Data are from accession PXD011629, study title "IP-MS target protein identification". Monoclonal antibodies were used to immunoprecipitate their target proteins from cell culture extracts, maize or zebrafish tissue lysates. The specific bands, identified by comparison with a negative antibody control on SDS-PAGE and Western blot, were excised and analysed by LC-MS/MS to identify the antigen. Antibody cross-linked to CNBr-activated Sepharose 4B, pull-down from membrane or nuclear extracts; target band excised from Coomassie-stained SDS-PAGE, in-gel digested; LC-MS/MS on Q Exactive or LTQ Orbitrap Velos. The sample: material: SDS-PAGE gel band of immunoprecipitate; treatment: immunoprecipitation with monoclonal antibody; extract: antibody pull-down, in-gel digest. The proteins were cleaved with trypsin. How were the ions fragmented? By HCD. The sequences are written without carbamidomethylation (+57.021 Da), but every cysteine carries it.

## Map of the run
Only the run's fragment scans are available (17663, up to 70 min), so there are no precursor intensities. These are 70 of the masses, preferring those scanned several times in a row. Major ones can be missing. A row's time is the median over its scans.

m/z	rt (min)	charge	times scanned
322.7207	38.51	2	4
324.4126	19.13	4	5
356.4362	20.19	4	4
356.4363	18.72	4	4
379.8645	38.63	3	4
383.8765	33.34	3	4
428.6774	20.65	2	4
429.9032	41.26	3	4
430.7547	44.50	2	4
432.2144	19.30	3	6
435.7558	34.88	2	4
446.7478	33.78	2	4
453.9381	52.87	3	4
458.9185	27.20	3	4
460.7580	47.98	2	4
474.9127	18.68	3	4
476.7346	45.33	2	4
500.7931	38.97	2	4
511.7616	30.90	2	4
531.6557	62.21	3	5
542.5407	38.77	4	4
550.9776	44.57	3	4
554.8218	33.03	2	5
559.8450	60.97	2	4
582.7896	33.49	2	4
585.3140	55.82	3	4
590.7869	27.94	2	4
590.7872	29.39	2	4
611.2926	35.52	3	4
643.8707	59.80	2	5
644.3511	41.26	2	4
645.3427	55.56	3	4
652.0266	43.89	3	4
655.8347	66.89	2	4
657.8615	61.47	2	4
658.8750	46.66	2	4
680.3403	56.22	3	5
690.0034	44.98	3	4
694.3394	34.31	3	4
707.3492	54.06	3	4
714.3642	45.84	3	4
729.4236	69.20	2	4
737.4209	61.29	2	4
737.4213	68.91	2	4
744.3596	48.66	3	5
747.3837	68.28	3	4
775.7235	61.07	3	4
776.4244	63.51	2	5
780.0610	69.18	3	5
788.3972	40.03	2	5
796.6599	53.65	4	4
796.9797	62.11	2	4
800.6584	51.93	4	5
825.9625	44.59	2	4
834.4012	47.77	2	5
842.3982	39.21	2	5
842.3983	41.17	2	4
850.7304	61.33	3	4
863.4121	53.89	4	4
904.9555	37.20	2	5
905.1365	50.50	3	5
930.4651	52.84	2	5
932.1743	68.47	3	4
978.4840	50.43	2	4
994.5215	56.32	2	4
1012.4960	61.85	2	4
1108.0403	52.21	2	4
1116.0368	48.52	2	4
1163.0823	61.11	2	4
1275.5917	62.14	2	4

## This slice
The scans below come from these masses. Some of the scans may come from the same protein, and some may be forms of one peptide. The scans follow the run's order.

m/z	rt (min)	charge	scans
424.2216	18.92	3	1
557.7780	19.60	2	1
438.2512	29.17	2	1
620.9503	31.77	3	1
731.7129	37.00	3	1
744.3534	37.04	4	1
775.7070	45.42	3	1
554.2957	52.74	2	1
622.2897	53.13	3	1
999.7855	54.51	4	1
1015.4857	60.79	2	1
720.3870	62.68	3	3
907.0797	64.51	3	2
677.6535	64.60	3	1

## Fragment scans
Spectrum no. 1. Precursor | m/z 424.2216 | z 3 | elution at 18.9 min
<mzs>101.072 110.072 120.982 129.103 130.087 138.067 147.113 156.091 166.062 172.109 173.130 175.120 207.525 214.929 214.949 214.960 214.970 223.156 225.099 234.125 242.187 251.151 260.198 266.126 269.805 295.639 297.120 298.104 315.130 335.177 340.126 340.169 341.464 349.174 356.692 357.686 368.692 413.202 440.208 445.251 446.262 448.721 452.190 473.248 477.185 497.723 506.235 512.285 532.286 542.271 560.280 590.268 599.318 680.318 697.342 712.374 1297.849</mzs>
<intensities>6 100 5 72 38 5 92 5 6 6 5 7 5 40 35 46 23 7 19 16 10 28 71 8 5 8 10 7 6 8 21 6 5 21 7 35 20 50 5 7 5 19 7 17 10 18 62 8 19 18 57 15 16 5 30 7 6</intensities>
Peak identities: imm Q 101.072; imm H 110.072; y1-H2O 129.103; y1-NH3 130.087; y1 147.113; internal-SH 225.099; y2-H2O 242.187; y2 260.198; internal-HQ 266.126; internal-QAD 315.130; b7-H2O++ 340.169; b7++ 349.174; b8++ 413.202; b9-NH3++ 440.208; a5 445.251; y4 446.262; b9++ 448.721; internal-HQAD 452.190; b5 473.248; b10-NH3++ 497.723; b10++ 506.235; a6 532.286; b6-H2O 542.271; b6 560.280; b7-NH3 680.318; b7 697.342
Suggested sequence: RSASASHQADIK
Match probability: 99%
Close rivals: none close
Source protein: Delta(14)-sterol reductase LBR (LBR, Q14739, Homo sapiens)

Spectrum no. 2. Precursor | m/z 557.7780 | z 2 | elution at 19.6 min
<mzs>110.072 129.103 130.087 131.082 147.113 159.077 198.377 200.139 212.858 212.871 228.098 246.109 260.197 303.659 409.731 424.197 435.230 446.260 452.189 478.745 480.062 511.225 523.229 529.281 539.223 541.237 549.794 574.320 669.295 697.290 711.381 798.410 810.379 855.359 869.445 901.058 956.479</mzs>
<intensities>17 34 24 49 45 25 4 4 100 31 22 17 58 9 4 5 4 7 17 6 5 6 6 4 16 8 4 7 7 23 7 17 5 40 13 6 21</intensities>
Compared with scan 1, the neutral mass is about 156.10 Da lighter. Recurring here: that scan's y1, y2 and y4. Moved by the same mass: scan 1's b7 to 541.237 (b6 here).
Peak identities: imm H 110.072; y1-H2O 129.103; y1-NH3 130.087; a2 131.082; y1 147.113; b2 159.077; b3-H2O 228.098; b3 246.109; y2 260.197; internal-ASHQ 424.197; y8++ 435.230; y4 446.260; internal-HQAD 452.189; y9++ 478.745; b6-H2O 523.229; b6 541.237; y5 574.320; b7 669.295; y6 711.381; y7 798.410; b9 855.359; y8 869.445; y9 956.479
Suggested sequence: SASASHQADIK
Match probability: 99%
Close rivals: none close
Source protein: Delta(14)-sterol reductase LBR (LBR, Q14739, Homo sapiens)

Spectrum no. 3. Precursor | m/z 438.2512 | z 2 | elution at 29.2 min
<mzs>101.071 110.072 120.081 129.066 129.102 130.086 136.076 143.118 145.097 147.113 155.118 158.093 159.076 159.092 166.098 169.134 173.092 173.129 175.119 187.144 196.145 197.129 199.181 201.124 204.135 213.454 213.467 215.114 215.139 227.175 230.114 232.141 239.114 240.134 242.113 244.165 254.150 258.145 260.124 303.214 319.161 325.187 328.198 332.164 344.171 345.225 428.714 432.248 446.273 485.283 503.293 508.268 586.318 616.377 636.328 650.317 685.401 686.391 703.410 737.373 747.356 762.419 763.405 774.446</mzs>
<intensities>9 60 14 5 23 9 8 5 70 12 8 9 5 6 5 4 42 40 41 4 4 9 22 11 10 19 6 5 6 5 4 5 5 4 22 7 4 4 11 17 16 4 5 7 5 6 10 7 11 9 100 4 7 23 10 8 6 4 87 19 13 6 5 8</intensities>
Peak identities: a2 145.097; y1-NH3 158.093; internal-AS 159.076; b2 173.092; internal-SI-CO 173.129; y1 175.119; internal-TL-CO 187.144; internal-TL-H2O 197.129; internal-SI 201.124; y2-NH3 215.114; internal-TL 215.139; y2 232.141; internal-SIG-H2O 240.134; b3-H2O 242.113; internal-SIG 258.145; b3 260.124; y3-NH3 328.198; y3 345.225; y4 446.273; y5-H2O 485.283; y5 503.293; y6 616.377; y7-H2O 685.401; y7 703.410; y8 774.446
Suggested sequence: TASIGTLGR
Match probability: 99%
Close rivals: none close
Source protein: Neogenin (NEO1, Q92859, Homo sapiens)

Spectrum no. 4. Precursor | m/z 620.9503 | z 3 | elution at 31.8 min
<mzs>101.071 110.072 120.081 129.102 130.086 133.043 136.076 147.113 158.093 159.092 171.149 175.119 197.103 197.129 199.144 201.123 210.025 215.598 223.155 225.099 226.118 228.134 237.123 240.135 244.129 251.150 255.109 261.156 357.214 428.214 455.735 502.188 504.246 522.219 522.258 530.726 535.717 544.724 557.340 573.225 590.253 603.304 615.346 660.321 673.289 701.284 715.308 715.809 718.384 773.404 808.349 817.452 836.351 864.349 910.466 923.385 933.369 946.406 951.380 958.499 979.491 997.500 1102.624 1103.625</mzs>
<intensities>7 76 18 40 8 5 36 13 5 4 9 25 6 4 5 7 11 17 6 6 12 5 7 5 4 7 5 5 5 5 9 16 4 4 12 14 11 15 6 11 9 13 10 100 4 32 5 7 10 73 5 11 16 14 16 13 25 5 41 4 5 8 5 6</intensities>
Peak identities: imm Q 101.071; imm H 110.072; imm Y 136.076; y1-NH3 158.093; imm W 159.092; y1 175.119; internal-SH-CO 197.103; internal-HL-CO 223.155; internal-SH 225.099; internal-LGG 228.134; internal-HL 251.150; b2-NH3 255.109; y8++ 455.735; b4 502.188; b9-H2O++ 535.717; b9++ 544.724; b5 573.225; y5 603.304; y6 660.321; a6 673.289; b6 701.284; b13++ 715.308; b13++ M+1 715.809; y7 773.404; b14++ 808.349; a7 836.351; b7 864.349; y8 910.466; a8 923.385; b8-H2O 933.369; b8 951.380; y9-H2O 979.491; y9 997.500
Suggested sequence: DRDDAQYSHLGGNWAR
Match probability: 99%
Close rivals: none close
Source protein: T-cell surface glycoprotein CD3 delta chain (CD3D, P04234, Homo sapiens)

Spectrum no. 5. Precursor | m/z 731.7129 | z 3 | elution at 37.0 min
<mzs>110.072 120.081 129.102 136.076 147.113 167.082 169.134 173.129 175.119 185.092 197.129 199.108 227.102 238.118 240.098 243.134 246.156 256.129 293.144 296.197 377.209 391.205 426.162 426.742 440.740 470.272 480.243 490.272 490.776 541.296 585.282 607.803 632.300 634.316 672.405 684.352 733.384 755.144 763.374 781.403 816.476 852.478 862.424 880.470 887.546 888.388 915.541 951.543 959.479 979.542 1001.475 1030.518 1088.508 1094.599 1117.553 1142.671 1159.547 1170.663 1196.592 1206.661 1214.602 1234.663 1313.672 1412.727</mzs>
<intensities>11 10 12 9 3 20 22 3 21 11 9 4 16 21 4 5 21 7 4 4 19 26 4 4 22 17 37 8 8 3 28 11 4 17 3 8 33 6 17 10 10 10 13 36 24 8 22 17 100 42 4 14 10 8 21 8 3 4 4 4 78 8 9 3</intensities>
Peak identities: internal-PS-H2O 167.082; internal-PV-CO 169.134; y1 175.119; internal-PS 185.092; internal-PV 197.129; internal-PE-CO 199.108; internal-PE 227.102; internal-PSA-H2O 238.118; internal-PSA 256.129; b5++ 293.144; internal-PVV 296.197; b7++ 391.205; b8++ 440.740; y8++ 480.243; b9++ 490.272; b9++ M+1 490.776; b5 585.282; y11++ 607.803; y5 634.316; y6 733.384; b7 781.403; b8-CH4SO 816.476; a8 852.478; y7 862.424; b8 880.470; b9-CH4SO 915.541; a9 951.543; y8 959.479; b9 979.542; y9 1030.518; y10 1117.553; b12-CH4SO 1170.663; y11-H2O 1196.592; a12 1206.661; y11 1214.602; b12 1234.663; y12 1313.672; y13 1412.727
Suggested sequence: SRPPM[+15.9949]PVVVPSAPEVQETTR
Match probability: 99%
Close rivals: none close
Source protein: Neogenin (NEO1, Q92859, Homo sapiens)

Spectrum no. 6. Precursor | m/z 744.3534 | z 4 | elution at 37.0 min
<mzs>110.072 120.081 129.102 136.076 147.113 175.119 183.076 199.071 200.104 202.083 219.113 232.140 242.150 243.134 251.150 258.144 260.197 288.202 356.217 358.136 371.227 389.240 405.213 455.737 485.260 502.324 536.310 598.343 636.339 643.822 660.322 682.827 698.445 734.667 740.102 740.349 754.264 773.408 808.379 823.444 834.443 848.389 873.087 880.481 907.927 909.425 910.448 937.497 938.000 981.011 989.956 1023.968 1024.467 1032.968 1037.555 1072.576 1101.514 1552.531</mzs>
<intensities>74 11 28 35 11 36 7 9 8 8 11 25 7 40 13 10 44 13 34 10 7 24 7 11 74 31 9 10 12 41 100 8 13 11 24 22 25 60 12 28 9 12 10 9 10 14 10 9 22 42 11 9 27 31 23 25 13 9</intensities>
Relative to scan 4, the neutral mass is about 1113.56 Da heavier. The peaks in common include scan 4's y1, y6, y7, y8 and y8++. Shifted by that mass, divided by the ion's charge: scan 4's b9++ to 1101.514 (b18++ here).
Peak identities: imm H 110.072; imm Y 136.076; y1 175.119; a2 202.083; b3 358.136; y8++ 455.737; y6 660.322; b18+++ 734.667; parent-NH3++++ 740.102; parent-NH3++++ M+1 740.349; y7 773.408; b13++ 808.379; b22+++ 848.389; y22+++ 873.087; b15++ 907.927; y8 910.448; b17-H2O++ 1023.968; b17-NH3++ 1024.467; b17++ 1032.968; b18++ 1101.514
Suggested sequence: NDQVYQPLRDRDDAQYSHLGGNWAR
Match probability: 90%
Close rivals: none close
Source protein: T-cell surface glycoprotein CD3 delta chain (CD3D, P04234, Homo sapiens)

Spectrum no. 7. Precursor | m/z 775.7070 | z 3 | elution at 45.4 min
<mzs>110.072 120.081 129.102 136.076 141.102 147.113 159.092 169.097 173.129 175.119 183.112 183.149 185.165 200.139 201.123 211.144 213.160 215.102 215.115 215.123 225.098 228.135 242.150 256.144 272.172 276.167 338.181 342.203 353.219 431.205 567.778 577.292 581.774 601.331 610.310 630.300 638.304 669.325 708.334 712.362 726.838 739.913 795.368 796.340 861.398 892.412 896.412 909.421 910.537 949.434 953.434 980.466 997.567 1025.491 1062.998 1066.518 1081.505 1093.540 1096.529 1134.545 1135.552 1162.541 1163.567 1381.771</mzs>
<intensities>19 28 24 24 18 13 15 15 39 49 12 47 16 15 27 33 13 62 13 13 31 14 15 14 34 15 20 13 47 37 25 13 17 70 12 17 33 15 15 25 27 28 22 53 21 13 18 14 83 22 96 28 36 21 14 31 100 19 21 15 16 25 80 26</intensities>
Peak identities: imm H 110.072; imm Y 136.076; imm W 159.092; y1 175.119; b2 225.098; b3 338.181; b8-H2O++ 431.205; y5 577.292; b10++ 581.774; a5 610.310; b11++ 630.300; b5 638.304; y6 708.334; y7 795.368; b8-H2O 861.398; y8 896.412; b17-H2O++ 909.421; y9 953.434; y10 1066.518; a10 1134.545; a10 M+1 1135.552; b10 1162.541; y11 1163.567
Suggested sequence: SHLYHPGSPWPIGTSMSLSDR
Match probability: 99%
Close rivals: none close
Source protein: Neogenin (NEO1, Q92859, Homo sapiens)

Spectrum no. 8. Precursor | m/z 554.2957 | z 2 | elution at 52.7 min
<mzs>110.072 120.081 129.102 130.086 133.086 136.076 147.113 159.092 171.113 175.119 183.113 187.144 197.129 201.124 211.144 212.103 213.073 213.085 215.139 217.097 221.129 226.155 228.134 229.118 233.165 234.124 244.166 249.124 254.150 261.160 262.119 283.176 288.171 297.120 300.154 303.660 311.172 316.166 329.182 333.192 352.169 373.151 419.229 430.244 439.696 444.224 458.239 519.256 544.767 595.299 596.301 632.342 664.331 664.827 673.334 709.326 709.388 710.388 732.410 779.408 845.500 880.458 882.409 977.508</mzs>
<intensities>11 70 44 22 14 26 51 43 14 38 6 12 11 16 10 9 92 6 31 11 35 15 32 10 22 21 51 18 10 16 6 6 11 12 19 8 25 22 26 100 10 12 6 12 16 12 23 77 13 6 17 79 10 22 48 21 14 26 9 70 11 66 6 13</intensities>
Peak identities: imm F 120.081; y1-H2O 129.102; y1-NH3 130.086; y1 147.113; imm W 159.092; internal-GL 171.113; internal-LT-CO 187.144; internal-LT-H2O 197.129; internal-LT 215.139; internal-TF-CO 221.129; b3 228.134; internal-FI-CO 233.165; internal-TF 249.124; internal-FI 261.160; internal-IGE 300.154; b4-H2O 311.172; y2-NH3 316.166; b4 329.182; y2 333.192; internal-GEW 373.151; internal-GLTF 419.229; y3-H2O 444.224; b5-H2O 458.239; y4 519.256; y5 632.342; y6 779.408; y7 880.458
Suggested sequence: GGLTFIGEWK
Match probability: 99%
Close rivals: none close
Source protein: Mannosyl-oligosaccharide 1,2-alpha-mannosidase IB (MAN1A2, O60476, Homo sapiens)

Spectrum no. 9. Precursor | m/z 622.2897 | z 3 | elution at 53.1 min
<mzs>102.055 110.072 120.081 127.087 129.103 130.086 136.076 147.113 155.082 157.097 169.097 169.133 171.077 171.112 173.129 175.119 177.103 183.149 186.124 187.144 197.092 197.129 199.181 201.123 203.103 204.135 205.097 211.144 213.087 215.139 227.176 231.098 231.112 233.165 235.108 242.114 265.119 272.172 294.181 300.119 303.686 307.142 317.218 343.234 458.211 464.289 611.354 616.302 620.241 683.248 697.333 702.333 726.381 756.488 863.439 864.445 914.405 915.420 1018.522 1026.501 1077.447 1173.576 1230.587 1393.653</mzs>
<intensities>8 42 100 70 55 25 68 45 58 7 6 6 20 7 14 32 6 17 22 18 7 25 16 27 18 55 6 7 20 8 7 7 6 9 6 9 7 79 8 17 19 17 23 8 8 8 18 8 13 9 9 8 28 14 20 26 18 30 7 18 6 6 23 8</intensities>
Peak identities: imm E 102.055; imm H 110.072; imm F 120.081; a2 127.087; y1-H2O 129.103; y1-NH3 130.086; imm Y 136.076; y1 147.113; b2 155.082; internal-LG 171.112; internal-GF-CO 177.103; y2-H2O 186.124; internal-TE-CO 203.103; y2 204.135; internal-GF 205.097; internal-TE-H2O 213.087; internal-TE 231.098; b3 242.114; y3 317.218; y4 464.289; y5 611.354; y11++ 697.333; y6 726.381; y7 863.439; y8 1026.501; y9 1173.576; y10 1230.587; y11 1393.653
Suggested sequence: GPSTEYGFYHDFFLGK
Match probability: 99%
Close rivals: none close
Source protein: Threonine--tRNA ligase, mitochondrial (TARS2, Q9BW92, Homo sapiens)

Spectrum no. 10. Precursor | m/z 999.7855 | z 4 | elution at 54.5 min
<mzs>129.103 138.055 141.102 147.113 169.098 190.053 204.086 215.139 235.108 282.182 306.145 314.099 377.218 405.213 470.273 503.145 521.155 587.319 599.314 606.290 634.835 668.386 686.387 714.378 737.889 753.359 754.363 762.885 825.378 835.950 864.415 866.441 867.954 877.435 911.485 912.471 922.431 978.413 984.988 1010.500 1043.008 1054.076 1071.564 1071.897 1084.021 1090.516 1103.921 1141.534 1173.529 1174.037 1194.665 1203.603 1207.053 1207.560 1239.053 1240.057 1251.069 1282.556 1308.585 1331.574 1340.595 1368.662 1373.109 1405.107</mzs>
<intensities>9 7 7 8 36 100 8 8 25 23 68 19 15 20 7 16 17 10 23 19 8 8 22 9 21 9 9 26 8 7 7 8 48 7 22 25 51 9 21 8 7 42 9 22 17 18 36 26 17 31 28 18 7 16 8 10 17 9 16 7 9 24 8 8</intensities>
Peak identities: y1-H2O 129.103; y1 147.113; b2 235.108; internal-PAI 282.182; b3 306.145; a4 377.218; b4 405.213; y4 470.273; b7 686.387; y19++ 1054.076; y30+++ 1071.564; y30+++ M+1 1071.897; y31+++ 1103.921; y22++ 1194.665
Suggested sequence: SFAVPAIPPPGPPTYDPALPSTPLLSQQALNHHIHSVK via the M+1 peak
Match probability: 60%
Close rivals: none close
Source protein: Neogenin (NEO1, Q92859, Homo sapiens), if the peptide is right

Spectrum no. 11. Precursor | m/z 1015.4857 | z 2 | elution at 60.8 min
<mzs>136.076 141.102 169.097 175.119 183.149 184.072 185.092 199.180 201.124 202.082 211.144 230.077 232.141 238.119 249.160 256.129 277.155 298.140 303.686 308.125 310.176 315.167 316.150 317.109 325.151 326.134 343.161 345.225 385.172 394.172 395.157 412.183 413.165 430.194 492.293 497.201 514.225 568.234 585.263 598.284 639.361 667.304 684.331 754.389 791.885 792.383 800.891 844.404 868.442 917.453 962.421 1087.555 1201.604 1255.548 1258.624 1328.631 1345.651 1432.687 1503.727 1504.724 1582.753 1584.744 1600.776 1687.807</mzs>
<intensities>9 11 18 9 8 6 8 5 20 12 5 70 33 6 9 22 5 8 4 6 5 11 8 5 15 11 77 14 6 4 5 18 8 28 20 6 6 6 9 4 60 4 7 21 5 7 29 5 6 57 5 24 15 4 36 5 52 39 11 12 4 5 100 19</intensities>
Peak identities: imm Y 136.076; internal-PA-CO 141.102; internal-PA 169.097; y1 175.119; internal-SP 185.092; internal-LS 201.124; a2 202.082; b2 230.077; y2 232.141; internal-SPA-H2O 238.119; internal-SPA 256.129; internal-DLS-H2O 298.140; a3 315.167; internal-DLS 316.150; b3-H2O 325.151; b3-NH3 326.134; b3 343.161; y3 345.225; b4-H2O 412.183; b4-NH3 413.165; b4 430.194; y4 492.293; internal-PASSGN 514.225; b6 598.284; y5 639.361; b7-H2O 667.304; y6 754.389; y15-H2O++ 791.885; y15-NH3++ 792.383; y15++ 800.891; y16++ 844.404; y7 917.453; y9 1087.555; y10 1201.604; y11 1258.624; y12-NH3 1328.631; y12 1345.651; y13 1432.687; y14 1503.727; y14 M+1 1504.724; y15-H2O 1582.753; y15 1600.776; y16 1687.807
Suggested sequence: NDLSPASSGNAVYDFFIGR
Match probability: 99%
Close rivals: none close
Source protein: Delta(14)-sterol reductase LBR (LBR, Q14739, Homo sapiens)

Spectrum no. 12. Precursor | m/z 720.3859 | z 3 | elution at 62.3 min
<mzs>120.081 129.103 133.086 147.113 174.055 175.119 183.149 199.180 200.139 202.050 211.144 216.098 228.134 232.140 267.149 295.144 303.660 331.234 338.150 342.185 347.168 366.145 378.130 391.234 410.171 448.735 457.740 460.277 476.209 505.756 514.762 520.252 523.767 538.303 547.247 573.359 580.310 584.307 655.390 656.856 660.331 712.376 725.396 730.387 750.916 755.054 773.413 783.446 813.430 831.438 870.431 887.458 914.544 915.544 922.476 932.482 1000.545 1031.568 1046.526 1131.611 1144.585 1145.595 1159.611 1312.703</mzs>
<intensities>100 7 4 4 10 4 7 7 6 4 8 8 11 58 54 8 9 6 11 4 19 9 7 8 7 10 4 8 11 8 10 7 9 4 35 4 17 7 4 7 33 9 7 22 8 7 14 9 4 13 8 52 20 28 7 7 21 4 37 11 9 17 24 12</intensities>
Peak identities: imm F 120.081; y1 175.119; a2 200.139; b2 228.134; y2 232.140; y8-NH3 887.458; y9-H2O 1000.545; y10 1131.611
Suggested sequence: VQLETIQSELNAPTQFKGR
Match probability: 60%
Close rivals: none close
Source protein: 54 kDa nucleoporin (nup54, A0A8M9PCH0, Danio rerio), if the peptide is right

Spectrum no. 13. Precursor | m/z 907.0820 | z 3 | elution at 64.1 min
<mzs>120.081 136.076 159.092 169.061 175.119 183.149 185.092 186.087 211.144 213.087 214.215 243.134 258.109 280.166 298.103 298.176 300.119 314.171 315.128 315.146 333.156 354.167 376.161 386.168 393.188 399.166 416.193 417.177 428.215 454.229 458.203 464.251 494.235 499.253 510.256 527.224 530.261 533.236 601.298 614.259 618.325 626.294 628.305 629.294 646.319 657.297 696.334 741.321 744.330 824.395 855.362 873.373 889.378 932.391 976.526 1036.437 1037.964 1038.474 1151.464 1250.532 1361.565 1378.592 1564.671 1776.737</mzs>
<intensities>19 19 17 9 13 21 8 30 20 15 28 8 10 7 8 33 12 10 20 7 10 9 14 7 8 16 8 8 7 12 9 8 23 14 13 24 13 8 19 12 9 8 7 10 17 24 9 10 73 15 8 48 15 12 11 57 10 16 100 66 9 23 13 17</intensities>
Peak identities: none
Suggested sequence: unidentified

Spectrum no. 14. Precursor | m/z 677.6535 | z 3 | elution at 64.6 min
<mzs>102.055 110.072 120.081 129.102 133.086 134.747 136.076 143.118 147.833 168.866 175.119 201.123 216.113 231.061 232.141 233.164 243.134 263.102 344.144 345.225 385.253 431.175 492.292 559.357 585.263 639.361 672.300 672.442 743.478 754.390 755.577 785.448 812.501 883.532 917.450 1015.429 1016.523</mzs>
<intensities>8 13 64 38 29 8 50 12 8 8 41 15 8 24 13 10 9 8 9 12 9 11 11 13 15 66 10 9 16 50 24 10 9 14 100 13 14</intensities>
Against scan 11, the neutral mass is about 0.98 Da heavier. Recurring here: scan 11's y1, y2, y3, y4, y5, y6 and y7. Moved by the same mass: that scan's b2 to 231.061, b3 to 344.144, b4 to 431.175.
Peak identities: imm F 120.081; imm Y 136.076; y1 175.119; internal-LS 201.123; b2 231.061; y2 232.141; internal-DF 263.102; b3 344.144; y3 345.225; b4 431.175; y4 492.292; y5 639.361; y6 754.390; y7 917.450; b11 1015.429; y8 1016.523
Suggested sequence: N[+0.9840]DLSPASSGNAVYDFFIGR
Match probability: 98%
Close rivals: none close
Source protein: Delta(14)-sterol reductase LBR (LBR, Q14739, Homo sapiens)

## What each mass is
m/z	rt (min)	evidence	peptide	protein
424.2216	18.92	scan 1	RSASASHQADIK	LBR
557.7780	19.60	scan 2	SASASHQADIK	LBR
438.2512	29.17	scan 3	TASIGTLGR	NEO1
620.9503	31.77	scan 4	DRDDAQYSHLGGNWAR	CD3D
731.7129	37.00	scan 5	SRPPM[+15.9949]PVVVPSAPEVQETTR	NEO1
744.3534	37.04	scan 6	NDQVYQPLRDRDDAQYSHLGGNWAR	CD3D
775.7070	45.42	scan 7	SHLYHPGSPWPIGTSMSLSDR	NEO1
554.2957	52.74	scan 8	GGLTFIGEWK	MAN1A2
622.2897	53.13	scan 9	GPSTEYGFYHDFFLGK	TARS2
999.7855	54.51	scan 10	SFAVPAIPPPGPPTYDPALPSTPLLSQQALNHHIHSVK via the M+1 peak (uncertain)	NEO1, if the peptide is right
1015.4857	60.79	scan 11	NDLSPASSGNAVYDFFIGR	LBR
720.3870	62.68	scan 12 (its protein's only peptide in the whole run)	VQLETIQSELNAPTQFKGR (uncertain)	nup54, if the peptide is right (rests on one peptide)
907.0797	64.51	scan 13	not assigned	-
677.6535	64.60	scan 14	N[+0.9840]DLSPASSGNAVYDFFIGR	LBR

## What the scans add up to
- Scans 1, 2, 11 and 14: 3 peptides of Delta(14)-sterol reductase LBR (LBR, Q14739, Homo sapiens). These scans cover residues 96-107 and 354-372 of its 615 residues.
- Scans 3, 5 and 7: 3 peptides of Neogenin (NEO1, Q92859, Homo sapiens). These scans cover residues 1276-1296 and 1399-1427 of its 1461 residues. Scan 10 may belong here too.
- Scans 4 and 6: 2 peptides of T-cell surface glycoprotein CD3 delta chain (CD3D, P04234, Homo sapiens). These scans cover residues 145-169 of its 171 residues.